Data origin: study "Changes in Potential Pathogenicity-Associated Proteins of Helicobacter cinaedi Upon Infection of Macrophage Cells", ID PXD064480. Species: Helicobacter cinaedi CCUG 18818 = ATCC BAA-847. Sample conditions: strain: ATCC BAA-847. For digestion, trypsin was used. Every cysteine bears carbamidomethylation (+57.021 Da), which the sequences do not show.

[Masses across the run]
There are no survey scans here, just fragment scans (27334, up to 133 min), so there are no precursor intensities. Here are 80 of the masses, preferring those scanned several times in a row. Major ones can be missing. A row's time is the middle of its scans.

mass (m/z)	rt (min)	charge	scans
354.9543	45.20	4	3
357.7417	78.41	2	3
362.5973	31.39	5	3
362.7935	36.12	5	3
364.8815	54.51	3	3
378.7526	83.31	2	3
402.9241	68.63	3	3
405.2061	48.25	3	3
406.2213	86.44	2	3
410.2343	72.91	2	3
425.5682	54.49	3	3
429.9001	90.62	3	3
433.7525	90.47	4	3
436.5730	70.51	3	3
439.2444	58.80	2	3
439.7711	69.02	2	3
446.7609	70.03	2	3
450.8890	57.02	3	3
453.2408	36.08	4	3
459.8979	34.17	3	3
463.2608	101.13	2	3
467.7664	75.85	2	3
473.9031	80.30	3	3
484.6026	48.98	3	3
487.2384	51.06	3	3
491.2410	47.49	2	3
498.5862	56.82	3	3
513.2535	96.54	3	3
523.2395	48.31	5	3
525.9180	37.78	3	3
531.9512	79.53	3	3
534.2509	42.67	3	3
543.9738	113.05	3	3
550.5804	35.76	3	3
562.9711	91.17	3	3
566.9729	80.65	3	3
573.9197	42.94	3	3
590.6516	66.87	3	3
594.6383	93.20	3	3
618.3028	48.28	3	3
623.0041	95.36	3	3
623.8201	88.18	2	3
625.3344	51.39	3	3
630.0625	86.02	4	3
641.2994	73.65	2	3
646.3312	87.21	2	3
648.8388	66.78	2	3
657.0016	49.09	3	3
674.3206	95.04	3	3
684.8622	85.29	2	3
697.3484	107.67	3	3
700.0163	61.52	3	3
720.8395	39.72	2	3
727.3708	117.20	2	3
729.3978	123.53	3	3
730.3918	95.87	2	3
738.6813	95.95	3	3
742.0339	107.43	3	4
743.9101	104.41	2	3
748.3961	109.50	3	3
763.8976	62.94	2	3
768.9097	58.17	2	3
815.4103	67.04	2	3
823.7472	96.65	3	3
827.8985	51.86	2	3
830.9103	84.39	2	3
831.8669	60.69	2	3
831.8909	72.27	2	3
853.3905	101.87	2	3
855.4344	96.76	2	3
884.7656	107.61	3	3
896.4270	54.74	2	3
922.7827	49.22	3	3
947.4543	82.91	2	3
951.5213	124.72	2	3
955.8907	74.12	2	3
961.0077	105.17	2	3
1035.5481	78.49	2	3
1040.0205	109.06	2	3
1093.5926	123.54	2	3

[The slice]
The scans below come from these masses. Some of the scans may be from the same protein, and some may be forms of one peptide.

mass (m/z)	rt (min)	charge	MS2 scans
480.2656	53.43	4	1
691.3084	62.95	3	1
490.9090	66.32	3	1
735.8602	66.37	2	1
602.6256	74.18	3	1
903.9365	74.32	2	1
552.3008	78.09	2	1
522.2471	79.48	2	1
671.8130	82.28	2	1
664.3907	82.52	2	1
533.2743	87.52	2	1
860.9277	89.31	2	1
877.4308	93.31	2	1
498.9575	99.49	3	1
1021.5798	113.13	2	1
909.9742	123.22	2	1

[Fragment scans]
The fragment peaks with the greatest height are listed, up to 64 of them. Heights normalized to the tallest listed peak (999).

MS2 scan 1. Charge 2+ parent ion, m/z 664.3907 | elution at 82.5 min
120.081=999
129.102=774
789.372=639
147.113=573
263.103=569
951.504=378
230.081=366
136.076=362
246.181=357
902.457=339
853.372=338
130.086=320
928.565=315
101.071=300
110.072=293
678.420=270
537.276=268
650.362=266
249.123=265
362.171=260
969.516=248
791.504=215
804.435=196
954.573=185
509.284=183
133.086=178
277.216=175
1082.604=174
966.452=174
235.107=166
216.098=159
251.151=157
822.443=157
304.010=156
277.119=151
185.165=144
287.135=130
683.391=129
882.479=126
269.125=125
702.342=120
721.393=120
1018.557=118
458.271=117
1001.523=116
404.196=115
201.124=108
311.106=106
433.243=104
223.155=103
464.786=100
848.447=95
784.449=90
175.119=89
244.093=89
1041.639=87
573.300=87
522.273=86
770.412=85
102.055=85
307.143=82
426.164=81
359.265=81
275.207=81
Leading candidate: ASQLHIATFIVK
Estimated probability: 99%
Protein: Type III restriction enzyme, res subunit (HCBAA847_2192, A0AAI8MKW2)
Ion assignments:
imm Q: 101.071
imm H: 110.072
imm F: 120.081
y(1)-H2O: 129.102
y(1)-NH3: 130.086
y(1): 147.113
internal SQ: 216.098
internal LH-CO: 223.155
y(2): 246.181
internal TF: 249.123
internal LH: 251.151
b(3)-H2O: 269.125
b(3): 287.135
y(3): 359.265
internal IATF: 433.243
y(8)++: 464.786
a(5): 509.284
b(5): 537.276
b(6): 650.362
y(6): 678.420
b(7): 721.393
y(7): 791.504
b(8)-H2O: 804.435
b(8): 822.443
y(8): 928.565
b(9)-H2O: 951.504
b(9): 969.516
y(9): 1041.639
b(10): 1082.604

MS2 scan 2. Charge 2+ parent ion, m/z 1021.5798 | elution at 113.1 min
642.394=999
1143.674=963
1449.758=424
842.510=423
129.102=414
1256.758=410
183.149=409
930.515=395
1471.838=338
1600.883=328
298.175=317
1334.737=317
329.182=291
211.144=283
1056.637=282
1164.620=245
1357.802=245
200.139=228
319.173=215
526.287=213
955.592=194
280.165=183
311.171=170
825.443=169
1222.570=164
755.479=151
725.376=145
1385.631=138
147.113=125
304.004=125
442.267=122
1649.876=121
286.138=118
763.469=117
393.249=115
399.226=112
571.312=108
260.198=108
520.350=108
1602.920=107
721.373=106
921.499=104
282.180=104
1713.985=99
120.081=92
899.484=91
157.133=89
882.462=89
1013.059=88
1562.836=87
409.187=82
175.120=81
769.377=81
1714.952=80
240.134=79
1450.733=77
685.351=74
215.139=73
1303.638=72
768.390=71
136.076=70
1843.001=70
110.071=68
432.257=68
Leading candidate: AKEIENTISTLSIPLLGSR
Estimated probability: 99%
Protein: Type III restriction enzyme, res subunit (HCBAA847_2192, A0AAI8MKW2)
Ion assignments:
y(1): 175.120
internal IP-CO: 183.149
b(2): 200.139
internal IP: 211.144
internal TI: 215.139
internal SIP-H2O: 280.165
internal SIP: 298.175
b(3)-H2O: 311.171
y(3): 319.173
b(3): 329.182
y(4): 432.257
b(4): 442.267
b(5): 571.312
y(6): 642.394
b(6): 685.351
y(7): 755.479
b(7)-H2O: 768.390
b(7)-NH3: 769.377
y(8): 842.510
b(8)-NH3: 882.462
b(8): 899.484
y(9): 955.592
prec-NH3++: 1013.059
y(10): 1056.637
y(11): 1143.674
y(12): 1256.758
y(13): 1357.802
y(14): 1471.838
y(15): 1600.883
y(16): 1713.985
y(17): 1843.001

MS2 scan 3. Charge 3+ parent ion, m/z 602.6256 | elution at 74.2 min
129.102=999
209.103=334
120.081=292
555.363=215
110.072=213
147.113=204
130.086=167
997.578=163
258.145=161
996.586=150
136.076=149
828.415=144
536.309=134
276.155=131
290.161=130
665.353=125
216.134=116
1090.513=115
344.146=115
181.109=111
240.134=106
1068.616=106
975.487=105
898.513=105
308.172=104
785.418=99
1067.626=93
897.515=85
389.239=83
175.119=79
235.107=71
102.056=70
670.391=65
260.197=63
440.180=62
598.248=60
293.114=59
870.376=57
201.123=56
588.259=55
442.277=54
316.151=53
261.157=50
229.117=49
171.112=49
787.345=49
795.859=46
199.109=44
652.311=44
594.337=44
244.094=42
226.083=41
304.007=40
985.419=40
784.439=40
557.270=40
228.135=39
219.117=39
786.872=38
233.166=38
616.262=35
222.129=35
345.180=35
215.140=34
Leading candidate: SKENEKDFYEFLEK
Estimated probability: 99%
Protein: Type III restriction enzyme, res subunit (HCBAA847_2192, A0AAI8MKW2)
Ion assignments:
imm E: 102.056
imm F: 120.081
y(1)-H2O: 129.102
y(1)-NH3: 130.086
imm Y: 136.076
y(1): 147.113
b(2)-NH3: 199.109
b(2): 216.134
y(2)-H2O: 258.145
y(2): 276.155
b(3): 345.180
y(3): 389.239
internal FYE: 440.180
y(4): 536.309
b(5): 588.259
y(5): 665.353
y(12)-H2O++: 786.872
y(12)-NH3++: 787.345
y(12)++: 795.859
y(6): 828.415
y(7): 975.487
y(8): 1090.513

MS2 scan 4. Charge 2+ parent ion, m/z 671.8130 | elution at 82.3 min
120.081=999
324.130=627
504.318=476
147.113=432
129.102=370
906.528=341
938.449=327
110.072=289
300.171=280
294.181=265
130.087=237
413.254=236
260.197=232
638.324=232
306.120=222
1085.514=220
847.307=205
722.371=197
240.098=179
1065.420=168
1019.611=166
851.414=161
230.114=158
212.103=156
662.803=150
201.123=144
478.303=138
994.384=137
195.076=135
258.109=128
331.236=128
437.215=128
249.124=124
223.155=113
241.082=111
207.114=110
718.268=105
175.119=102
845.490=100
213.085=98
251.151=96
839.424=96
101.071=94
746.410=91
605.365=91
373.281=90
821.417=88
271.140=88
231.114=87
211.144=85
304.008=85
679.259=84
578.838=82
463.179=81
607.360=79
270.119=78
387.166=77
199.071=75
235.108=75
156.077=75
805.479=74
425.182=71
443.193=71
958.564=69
Leading candidate: QEFSEDEFAIK
Estimated probability: 99%
Protein: Type III restriction enzyme, res subunit (HCBAA847_2192, A0AAI8MKW2)
Ion assignments:
a(1): 101.071
imm F: 120.081
y(1)-H2O: 129.102
y(1)-NH3: 130.087
y(1): 147.113
internal FS-CO: 207.114
a(2): 230.114
internal FS: 235.108
b(2)-H2O: 240.098
b(2)-NH3: 241.082
b(2): 258.109
y(2): 260.197
y(3): 331.236
b(3)-H2O: 387.166
internal DEFA: 463.179
y(4): 478.303
prec-H2O++: 662.803
b(6)-H2O: 718.268
y(6): 722.371
b(7)-H2O: 847.307
y(7): 851.414
y(8): 938.449
b(8)-H2O: 994.384
b(9)-H2O: 1065.420
y(9): 1085.514

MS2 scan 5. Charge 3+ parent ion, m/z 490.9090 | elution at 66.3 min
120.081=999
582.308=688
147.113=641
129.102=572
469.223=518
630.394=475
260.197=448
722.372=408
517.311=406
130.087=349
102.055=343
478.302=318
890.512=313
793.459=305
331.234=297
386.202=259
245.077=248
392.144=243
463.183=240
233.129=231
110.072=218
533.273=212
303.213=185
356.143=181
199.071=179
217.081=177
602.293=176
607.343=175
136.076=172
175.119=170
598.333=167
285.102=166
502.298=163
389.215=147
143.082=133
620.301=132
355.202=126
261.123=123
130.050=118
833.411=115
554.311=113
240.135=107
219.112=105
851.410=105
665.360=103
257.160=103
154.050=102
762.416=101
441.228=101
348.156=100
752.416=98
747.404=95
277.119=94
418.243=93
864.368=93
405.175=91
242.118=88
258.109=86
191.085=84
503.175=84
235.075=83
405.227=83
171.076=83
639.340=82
Compared with scan 4, this peptide measures about 128.09 Da heavier. Shared peaks include scan 4's y(1), y(2), y(3), y(4), y(6) and y(7). Moved by the same mass: scan 4's b(2) to 386.202 (b(3) here).
Leading candidate: KQEFSEDEFAIK
Estimated probability: 99%
Protein: Type III restriction enzyme, res subunit (HCBAA847_2192, A0AAI8MKW2)
Ion assignments:
imm E: 102.055
b(2)-H2O++: 120.081
y(1)-H2O: 129.102
y(1)-NH3: 130.087
y(1): 147.113
b(2)-NH3: 240.135
b(2): 257.160
y(2): 260.197
y(3): 331.234
internal EFA: 348.156
b(3): 386.202
internal DEF: 392.144
internal QEF: 405.175
internal DEFA: 463.183
y(4): 478.302
b(4): 533.273
b(5)-H2O: 602.293
y(5): 607.343
b(5): 620.301
y(6): 722.372
y(7)-H2O: 833.411
y(7): 851.410
b(7): 864.368

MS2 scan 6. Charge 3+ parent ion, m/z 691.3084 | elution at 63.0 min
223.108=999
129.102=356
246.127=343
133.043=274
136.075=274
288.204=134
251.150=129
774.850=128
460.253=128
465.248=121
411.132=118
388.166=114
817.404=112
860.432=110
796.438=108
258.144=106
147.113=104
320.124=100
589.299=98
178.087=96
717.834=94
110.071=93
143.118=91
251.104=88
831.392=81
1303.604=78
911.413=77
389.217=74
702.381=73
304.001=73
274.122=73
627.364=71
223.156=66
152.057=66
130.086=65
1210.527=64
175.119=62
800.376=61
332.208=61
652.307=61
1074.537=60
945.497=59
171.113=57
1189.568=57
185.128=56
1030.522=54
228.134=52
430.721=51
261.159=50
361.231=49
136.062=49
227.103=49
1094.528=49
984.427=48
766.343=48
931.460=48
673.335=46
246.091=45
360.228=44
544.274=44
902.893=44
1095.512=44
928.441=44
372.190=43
Leading candidate: SYCINMNDEKDLEANQK
Estimated probability: 99%
Protein: Type III restriction enzyme, res subunit (HCBAA847_2192, A0AAI8MKW2)
Ion assignments:
y(1)-H2O: 129.102
y(1)-NH3: 130.086
imm C(cam): 133.043
imm Y: 136.075
y(1): 147.113
a(2): 223.108
internal IN: 228.134
internal NM: 246.091
internal CI-CO: 246.127
b(2): 251.104
y(2)-NH3: 258.144
internal CI: 274.122
y(3)-NH3: 372.190
internal CIN: 388.166
y(3): 389.217
b(3): 411.132
y(4): 460.253
y(5): 589.299
y(11)++: 652.307
y(6): 702.381
y(12)++: 717.834
y(13)-NH3++: 766.343
y(13)++: 774.850
y(7)-NH3: 800.376
y(7): 817.404
y(14)++: 831.392
y(15)-NH3++: 902.893
y(15)++: 911.413
y(8): 945.497
y(16)-NH3++: 984.427
y(9): 1074.537
y(10): 1189.568
y(11): 1303.604

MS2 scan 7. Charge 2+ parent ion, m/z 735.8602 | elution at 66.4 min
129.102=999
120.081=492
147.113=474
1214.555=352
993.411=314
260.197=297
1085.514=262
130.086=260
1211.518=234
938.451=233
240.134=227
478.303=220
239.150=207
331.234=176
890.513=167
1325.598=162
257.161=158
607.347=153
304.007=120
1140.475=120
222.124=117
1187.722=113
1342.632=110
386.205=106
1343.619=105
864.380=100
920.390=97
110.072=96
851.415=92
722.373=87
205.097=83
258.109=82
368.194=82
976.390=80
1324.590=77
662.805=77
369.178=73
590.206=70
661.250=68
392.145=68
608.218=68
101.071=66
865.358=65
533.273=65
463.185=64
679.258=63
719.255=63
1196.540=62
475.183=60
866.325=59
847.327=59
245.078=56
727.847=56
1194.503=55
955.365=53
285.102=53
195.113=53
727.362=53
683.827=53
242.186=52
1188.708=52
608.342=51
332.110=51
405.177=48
Same neutral mass as scan 5, at another charge and at about the same time. The peaks in common include scan 5's b(7), y(1), y(2), y(3), y(4), y(5), y(6) and y(7).
Leading candidate: KQEFSEDEFAIK
Estimated probability: 99%
Protein: Type III restriction enzyme, res subunit (HCBAA847_2192, A0AAI8MKW2)
Ion assignments:
imm Q: 101.071
imm F: 120.081
y(1)-H2O: 129.102
y(1)-NH3: 130.086
y(1): 147.113
b(2)-H2O: 239.150
b(2)-NH3: 240.134
y(2)-H2O: 242.186
internal ED: 245.078
b(2): 257.161
internal QE: 258.109
y(2): 260.197
y(3): 331.234
internal SED: 332.110
b(3)-H2O: 368.194
b(3)-NH3: 369.178
b(3): 386.205
internal DEF: 392.145
internal QEF: 405.177
internal DEFA: 463.185
y(4): 478.303
b(4): 533.273
y(5): 607.347
b(11)++: 662.805
y(6): 722.373
y(7): 851.415
b(7): 864.380
y(8): 938.451
b(8)-NH3: 976.390
b(8): 993.411
y(9): 1085.514
b(9): 1140.475
b(10)-NH3: 1194.503
y(10)-H2O: 1196.540
b(10): 1211.518
y(10): 1214.555
b(11): 1324.590
y(11)-NH3: 1325.598
y(11): 1342.632

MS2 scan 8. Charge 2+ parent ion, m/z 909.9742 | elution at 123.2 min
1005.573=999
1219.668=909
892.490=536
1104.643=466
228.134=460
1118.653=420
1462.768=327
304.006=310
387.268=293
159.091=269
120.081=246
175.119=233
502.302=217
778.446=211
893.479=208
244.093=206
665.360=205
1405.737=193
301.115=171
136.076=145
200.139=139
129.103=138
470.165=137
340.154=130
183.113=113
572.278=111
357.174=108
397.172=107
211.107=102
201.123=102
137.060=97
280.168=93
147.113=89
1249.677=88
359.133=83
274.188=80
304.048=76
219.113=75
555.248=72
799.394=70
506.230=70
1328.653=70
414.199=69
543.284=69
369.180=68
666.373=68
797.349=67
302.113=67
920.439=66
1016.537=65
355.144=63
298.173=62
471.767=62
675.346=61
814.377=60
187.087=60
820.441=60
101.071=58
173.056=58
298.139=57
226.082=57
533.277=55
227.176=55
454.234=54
Leading candidate: LNEGWDVLNLYDIVR
Estimated probability: 99%
Protein: Type III restriction enzyme, res subunit (HCBAA847_2192, A0AAI8MKW2)
Ion assignments:
imm Y: 136.076
imm W: 159.091
y(1): 175.119
a(2): 200.139
b(2)-NH3: 211.107
internal NE-H2O: 226.082
b(2): 228.134
internal NE: 244.093
y(2): 274.188
internal NEG: 301.115
internal WD: 302.113
b(3)-NH3: 340.154
b(3): 357.174
internal GWD: 359.133
y(3): 387.268
b(4)-NH3: 397.172
b(4): 414.199
y(4): 502.302
y(5): 665.360
y(6): 778.446
b(7)-NH3: 797.349
b(7): 814.377
y(7): 892.490
y(8): 1005.573
y(9): 1104.643
y(10): 1219.668
y(11): 1405.737
y(12): 1462.768

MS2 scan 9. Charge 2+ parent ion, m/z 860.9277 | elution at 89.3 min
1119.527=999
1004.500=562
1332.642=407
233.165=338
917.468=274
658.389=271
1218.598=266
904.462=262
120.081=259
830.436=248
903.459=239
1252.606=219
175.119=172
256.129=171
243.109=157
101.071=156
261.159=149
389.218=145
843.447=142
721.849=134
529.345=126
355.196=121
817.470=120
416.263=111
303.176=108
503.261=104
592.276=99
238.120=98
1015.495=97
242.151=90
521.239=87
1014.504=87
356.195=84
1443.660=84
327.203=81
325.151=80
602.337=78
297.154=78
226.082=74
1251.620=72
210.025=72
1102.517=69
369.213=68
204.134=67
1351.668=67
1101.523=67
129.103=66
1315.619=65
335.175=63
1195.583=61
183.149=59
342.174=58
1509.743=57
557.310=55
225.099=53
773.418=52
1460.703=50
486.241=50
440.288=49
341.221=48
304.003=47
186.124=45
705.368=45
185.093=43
Leading candidate: FLQNVDSSGDELLQR
Estimated probability: 99%
Protein: Type III restriction enzyme, res subunit (HCBAA847_2192, A0AAI8MKW2)
Ion assignments:
imm Q: 101.071
imm F: 120.081
y(1): 175.119
a(2): 233.165
internal LQ: 242.151
internal QN: 243.109
b(2): 261.159
y(2): 303.176
internal LQN: 356.195
b(3): 389.218
y(3): 416.263
b(4): 503.261
y(4): 529.345
y(5): 658.389
y(13)-H2O++: 721.849
y(6): 773.418
y(7): 830.436
y(8): 917.468
y(9): 1004.500
y(10)-H2O: 1101.523
y(10)-H2O isotope: 1102.517
y(10): 1119.527
y(11): 1218.598
y(12)-NH3: 1315.619
y(12): 1332.642
y(13)-NH3: 1443.660
y(13): 1460.703
Likely interfering peptide: IPSAVGYQPTLAGEMGK/2 at m/z 859.94, with y(2) 204.134, y(3) 335.175, b(4) 369.213, y(5) 521.239, y(6) 592.276, y(9) 903.459

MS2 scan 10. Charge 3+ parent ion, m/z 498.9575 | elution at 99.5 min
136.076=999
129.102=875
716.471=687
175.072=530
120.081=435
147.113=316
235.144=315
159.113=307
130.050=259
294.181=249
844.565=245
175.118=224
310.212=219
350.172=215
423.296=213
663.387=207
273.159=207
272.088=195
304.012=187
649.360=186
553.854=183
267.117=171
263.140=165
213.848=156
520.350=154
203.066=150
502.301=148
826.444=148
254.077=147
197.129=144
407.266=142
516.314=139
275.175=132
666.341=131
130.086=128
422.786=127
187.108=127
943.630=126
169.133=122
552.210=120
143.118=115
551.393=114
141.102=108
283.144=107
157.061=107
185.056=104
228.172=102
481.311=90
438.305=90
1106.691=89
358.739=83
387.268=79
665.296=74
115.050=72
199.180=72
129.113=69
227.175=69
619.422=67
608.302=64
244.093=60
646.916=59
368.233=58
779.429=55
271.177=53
Leading candidate: DSSVYVKPVILFK
Estimated probability: 99%
Protein: Type III restriction enzyme, res subunit (HCBAA847_2192, A0AAI8MKW2)
Ion assignments:
imm F: 120.081
y(1)-H2O: 129.102
y(1)-NH3: 130.086
imm Y: 136.076
y(1): 147.113
internal SV-CO: 159.113
internal PV-CO: 169.133
a(2): 175.072
b(2)-H2O: 185.056
internal SV: 187.108
internal PV: 197.129
internal IL-CO: 199.180
b(2): 203.066
internal IL: 227.175
internal VK: 228.172
internal VY-CO: 235.144
internal VY: 263.140
b(3)-H2O: 272.088
y(2): 294.181
y(5)++: 310.212
internal SVY: 350.172
y(6)++: 358.739
y(3): 407.266
y(7)++: 422.786
internal PVIL: 423.296
internal KPVI: 438.305
y(4): 520.350
y(9)++: 553.854
y(5): 619.422
y(6): 716.471
y(7): 844.565
y(8): 943.630
y(9): 1106.691

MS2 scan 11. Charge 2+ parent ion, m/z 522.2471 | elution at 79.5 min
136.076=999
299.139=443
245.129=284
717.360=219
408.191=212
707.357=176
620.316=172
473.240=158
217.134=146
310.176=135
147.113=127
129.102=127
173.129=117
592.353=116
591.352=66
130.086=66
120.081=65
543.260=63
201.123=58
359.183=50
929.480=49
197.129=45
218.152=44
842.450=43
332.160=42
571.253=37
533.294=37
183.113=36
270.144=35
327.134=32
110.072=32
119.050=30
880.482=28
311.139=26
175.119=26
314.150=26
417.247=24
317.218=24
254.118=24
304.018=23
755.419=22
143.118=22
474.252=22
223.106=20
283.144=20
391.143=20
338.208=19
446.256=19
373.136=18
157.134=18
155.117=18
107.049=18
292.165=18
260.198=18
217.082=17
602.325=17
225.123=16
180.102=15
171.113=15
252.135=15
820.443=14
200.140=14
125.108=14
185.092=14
Leading candidate: YYPFYYK
Estimated probability: 98%
Protein: Type III restriction enzyme, res subunit (HCBAA847_2192, A0AAI8MKW2)
Ion assignments:
imm F: 120.081
y(1)-H2O: 129.102
y(1)-NH3: 130.086
imm Y: 136.076
y(1): 147.113
internal PF-CO: 217.134
internal PF: 245.129
internal FY-CO: 283.144
y(2)-H2O: 292.165
a(2): 299.139
y(2): 310.176
internal FY: 311.139
b(2): 327.134
y(5)++: 359.183
internal YPF: 408.191
y(3): 473.240
a(4): 543.260
b(4): 571.253
y(5): 717.360

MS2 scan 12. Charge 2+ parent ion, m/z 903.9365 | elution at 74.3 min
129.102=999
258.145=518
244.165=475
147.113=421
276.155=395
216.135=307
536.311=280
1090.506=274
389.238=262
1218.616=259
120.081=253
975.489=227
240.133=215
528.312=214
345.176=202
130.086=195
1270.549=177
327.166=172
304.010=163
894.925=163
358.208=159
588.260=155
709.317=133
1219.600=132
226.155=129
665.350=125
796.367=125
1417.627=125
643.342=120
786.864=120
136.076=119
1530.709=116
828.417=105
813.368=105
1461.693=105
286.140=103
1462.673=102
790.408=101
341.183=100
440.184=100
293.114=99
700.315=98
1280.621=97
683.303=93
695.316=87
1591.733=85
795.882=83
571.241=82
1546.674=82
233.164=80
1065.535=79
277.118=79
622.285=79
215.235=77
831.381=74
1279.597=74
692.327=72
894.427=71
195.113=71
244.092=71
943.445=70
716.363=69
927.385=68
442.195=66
Leading candidate: SKENEKDFYEFLEK isolated at M+1
Estimated probability: 99%
Protein: Type III restriction enzyme, res subunit (HCBAA847_2192, A0AAI8MKW2)
Ion assignments:
imm F: 120.081
y(1)-H2O: 129.102
y(1)-NH3: 130.086
imm Y: 136.076
y(1): 147.113
b(2): 216.135
internal EN: 244.092
y(2)-H2O: 258.145
y(2): 276.155
internal EF: 277.118
internal YE: 293.114
b(3)-H2O: 327.166
b(3): 345.176
y(3): 389.238
internal FYE: 440.184
b(4)-NH3: 442.195
y(4): 536.311
b(5)-NH3: 571.241
b(5): 588.260
y(5): 665.350
b(11)-H2O++: 700.315
b(11)++: 709.317
b(6): 716.363
y(12)-H2O++: 786.864
y(12)++: 795.882
b(7)-H2O: 813.368
y(6): 828.417
b(7): 831.381
prec-H2O++: 894.427
prec-NH3++: 894.925
y(7): 975.489
y(8): 1090.506
y(9): 1218.616
b(10): 1270.549
b(11): 1417.627
y(11): 1461.693
b(12): 1530.709

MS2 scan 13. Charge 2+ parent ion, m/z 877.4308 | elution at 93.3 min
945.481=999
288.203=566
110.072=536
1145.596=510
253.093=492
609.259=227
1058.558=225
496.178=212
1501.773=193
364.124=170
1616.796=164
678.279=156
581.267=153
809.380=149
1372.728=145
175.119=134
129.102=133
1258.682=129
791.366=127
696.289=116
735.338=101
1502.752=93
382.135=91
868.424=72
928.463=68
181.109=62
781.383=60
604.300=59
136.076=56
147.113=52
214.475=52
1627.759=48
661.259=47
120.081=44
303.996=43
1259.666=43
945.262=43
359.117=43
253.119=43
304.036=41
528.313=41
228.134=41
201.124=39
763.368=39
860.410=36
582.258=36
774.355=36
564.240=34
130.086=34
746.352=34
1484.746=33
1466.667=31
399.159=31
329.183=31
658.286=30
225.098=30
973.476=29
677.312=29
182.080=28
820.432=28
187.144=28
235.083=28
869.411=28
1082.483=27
Leading candidate: HDENLSLPIMSNDIR
Estimated probability: 99%
Protein: Type III restriction enzyme, res subunit (HCBAA847_2192, A0AAI8MKW2)
Ion assignments:
imm H: 110.072
y(1): 175.119
internal LS: 201.124
a(2): 225.098
internal NL: 228.134
b(2)-H2O: 235.083
b(2): 253.093
y(2): 288.203
internal DEN: 359.117
b(3)-H2O: 364.124
b(3): 382.135
b(4): 496.178
a(5): 581.267
y(5): 604.300
b(5): 609.259
internal PIMSND: 658.286
b(6)-H2O: 678.279
b(6): 696.289
y(6): 735.338
b(14)-H2O++: 781.383
b(7)-H2O: 791.366
b(7): 809.380
prec-H2O++: 868.424
y(8)-NH3: 928.463
y(8): 945.481
y(9): 1058.558
y(10): 1145.596
y(11): 1258.682
y(12): 1372.728
b(13): 1466.667
y(13)-NH3: 1484.746
y(13): 1501.773
y(14): 1616.796

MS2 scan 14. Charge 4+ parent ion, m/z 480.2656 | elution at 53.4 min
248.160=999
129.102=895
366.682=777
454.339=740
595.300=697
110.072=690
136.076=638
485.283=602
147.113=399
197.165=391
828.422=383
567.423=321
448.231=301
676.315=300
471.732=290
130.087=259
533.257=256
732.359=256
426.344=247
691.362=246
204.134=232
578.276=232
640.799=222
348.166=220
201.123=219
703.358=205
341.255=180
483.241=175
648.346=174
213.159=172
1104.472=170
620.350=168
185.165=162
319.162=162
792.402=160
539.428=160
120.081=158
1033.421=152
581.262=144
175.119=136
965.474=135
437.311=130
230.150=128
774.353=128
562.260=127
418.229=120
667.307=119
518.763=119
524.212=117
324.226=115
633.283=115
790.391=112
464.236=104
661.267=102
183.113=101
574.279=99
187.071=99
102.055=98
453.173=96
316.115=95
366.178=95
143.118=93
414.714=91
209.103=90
Leading candidate: KIVLIADEAHHLNTDTK
Estimated probability: 99%
Protein: Type III restriction enzyme, res subunit (HCBAA847_2192, A0AAI8MKW2)
Ion assignments:
imm E: 102.055
imm H: 110.072
y(1)-H2O: 129.102
y(1)-NH3: 130.087
y(1): 147.113
y(2)-H2O: 230.150
y(2): 248.160
internal ADE: 316.115
b(3)-NH3: 324.226
b(3): 341.255
y(7)++: 414.714
a(4): 426.344
b(4)-NH3: 437.311
internal DEAH: 453.173
b(4): 454.339
y(4): 464.236
y(8)++: 483.241
y(9)++: 518.763
a(5): 539.428
b(5): 567.423
y(10)-H2O++: 574.279
y(5): 578.276
y(11)++: 640.799
y(12)-H2O++: 667.307
y(12)++: 676.315
y(6): 691.362
y(7): 828.422
y(8): 965.474
Likely interfering peptide: RLTNYSGIDVDGK/3 at m/z 479.92, with y(2) 204.134, y(3) 319.162, y(4) 418.229, b(4) 485.283, y(5) 533.257, b(5) 648.346, y(7) 703.358, y(8) 790.391, b(7) 792.402

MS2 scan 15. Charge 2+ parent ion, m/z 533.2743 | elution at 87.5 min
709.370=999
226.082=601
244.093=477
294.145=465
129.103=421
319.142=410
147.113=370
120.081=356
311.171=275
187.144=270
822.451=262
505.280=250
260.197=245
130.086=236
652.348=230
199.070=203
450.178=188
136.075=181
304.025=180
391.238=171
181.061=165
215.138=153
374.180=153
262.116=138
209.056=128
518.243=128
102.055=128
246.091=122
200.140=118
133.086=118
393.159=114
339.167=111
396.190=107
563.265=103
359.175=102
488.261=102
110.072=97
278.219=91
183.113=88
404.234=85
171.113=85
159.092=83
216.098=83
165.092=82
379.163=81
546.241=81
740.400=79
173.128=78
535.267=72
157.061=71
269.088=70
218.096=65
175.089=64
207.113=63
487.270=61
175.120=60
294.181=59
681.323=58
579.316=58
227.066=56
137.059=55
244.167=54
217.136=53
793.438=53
Leading candidate: ENIGFNMLK
Estimated probability: 99%
Protein: Type III restriction enzyme, res subunit (HCBAA847_2192, A0AAI8MKW2)
Ion assignments:
a(1): 102.055
imm F: 120.081
y(1)-H2O: 129.103
y(1)-NH3: 130.086
y(1): 147.113
internal IG: 171.113
a(2): 216.098
internal NM-CO: 218.096
b(2)-H2O: 226.082
b(2)-NH3: 227.066
b(2): 244.093
internal NM: 246.091
y(2): 260.197
internal GFN: 319.142
b(3)-H2O: 339.167
internal NML: 359.175
y(3): 391.238
internal FNM: 393.159
b(4)-H2O: 396.190
internal GFNM: 450.178
y(4)-H2O: 487.270
y(4): 505.280
y(5): 652.348
y(6): 709.370
y(7): 822.451

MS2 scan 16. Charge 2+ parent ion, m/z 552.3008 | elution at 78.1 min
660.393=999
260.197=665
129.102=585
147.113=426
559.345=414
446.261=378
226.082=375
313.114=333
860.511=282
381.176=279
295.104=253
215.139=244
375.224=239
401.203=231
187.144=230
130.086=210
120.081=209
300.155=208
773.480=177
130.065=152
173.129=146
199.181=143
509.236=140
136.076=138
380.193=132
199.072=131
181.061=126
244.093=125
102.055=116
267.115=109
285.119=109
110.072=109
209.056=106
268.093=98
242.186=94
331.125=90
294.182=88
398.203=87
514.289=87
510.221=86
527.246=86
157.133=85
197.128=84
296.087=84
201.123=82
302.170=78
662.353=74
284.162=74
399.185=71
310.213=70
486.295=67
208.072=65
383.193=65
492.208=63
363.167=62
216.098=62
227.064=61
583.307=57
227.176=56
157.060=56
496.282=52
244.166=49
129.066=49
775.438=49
Leading candidate: ENSLTLADLK
Estimated probability: 99%
Protein: Type III restriction enzyme, res subunit (HCBAA847_2192, A0AAI8MKW2)
Ion assignments:
a(1): 102.055
y(1)-H2O: 129.102
y(1)-NH3: 130.086
y(1): 147.113
internal SL-CO: 173.129
internal LT-CO: 187.144
internal LT-H2O: 197.128
internal SL: 201.123
internal LT: 215.139
a(2): 216.098
b(2)-H2O: 226.082
b(2)-NH3: 227.064
y(2)-H2O: 242.186
b(2): 244.093
y(2): 260.197
internal SLT-H2O: 284.162
internal LAD: 300.155
internal SLT: 302.170
b(3)-H2O: 313.114
b(3): 331.125
y(3): 375.224
internal TLAD: 401.203
y(4): 446.261
b(5)-H2O: 527.246
y(5): 559.345
y(6): 660.393
y(7): 773.480
y(8): 860.511

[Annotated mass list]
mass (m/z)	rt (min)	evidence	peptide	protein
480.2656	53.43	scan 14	KIVLIADEAHHLNTDTK	Type III restriction enzyme, res subunit (A0AAI8MKW2)
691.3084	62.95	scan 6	SYCINMNDEKDLEANQK	Type III restriction enzyme, res subunit (A0AAI8MKW2)
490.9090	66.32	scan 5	KQEFSEDEFAIK	Type III restriction enzyme, res subunit (A0AAI8MKW2)
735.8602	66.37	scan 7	KQEFSEDEFAIK	Type III restriction enzyme, res subunit (A0AAI8MKW2)
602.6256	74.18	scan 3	SKENEKDFYEFLEK	Type III restriction enzyme, res subunit (A0AAI8MKW2)
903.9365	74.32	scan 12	SKENEKDFYEFLEK isolated at M+1	Type III restriction enzyme, res subunit (A0AAI8MKW2)
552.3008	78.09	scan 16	ENSLTLADLK	Type III restriction enzyme, res subunit (A0AAI8MKW2)
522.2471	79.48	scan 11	YYPFYYK	Type III restriction enzyme, res subunit (A0AAI8MKW2)
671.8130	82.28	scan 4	QEFSEDEFAIK	Type III restriction enzyme, res subunit (A0AAI8MKW2)
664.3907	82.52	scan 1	ASQLHIATFIVK	Type III restriction enzyme, res subunit (A0AAI8MKW2)
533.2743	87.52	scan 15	ENIGFNMLK	Type III restriction enzyme, res subunit (A0AAI8MKW2)
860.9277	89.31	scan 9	FLQNVDSSGDELLQR	Type III restriction enzyme, res subunit (A0AAI8MKW2)
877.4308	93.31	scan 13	HDENLSLPIMSNDIR	Type III restriction enzyme, res subunit (A0AAI8MKW2)
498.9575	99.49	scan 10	DSSVYVKPVILFK	Type III restriction enzyme, res subunit (A0AAI8MKW2)
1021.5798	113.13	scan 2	AKEIENTISTLSIPLLGSR	Type III restriction enzyme, res subunit (A0AAI8MKW2)
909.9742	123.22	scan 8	LNEGWDVLNLYDIVR	Type III restriction enzyme, res subunit (A0AAI8MKW2)

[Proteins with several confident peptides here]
- Scans 1, 2, 3, 4, 5, 6, 7, 8, 9, 10, 11, 12, 13, 14, 15 and 16: 14 peptides of Type III restriction enzyme, res subunit (HCBAA847_2192, A0AAI8MKW2). These scans cover residues 177-186, 189-205, 304-316, 323-336, 345-359, 386-402, 423-437, 460-466, 554-568, 580-598, 608-619, 636-644 and 676-687 of its 877 residues.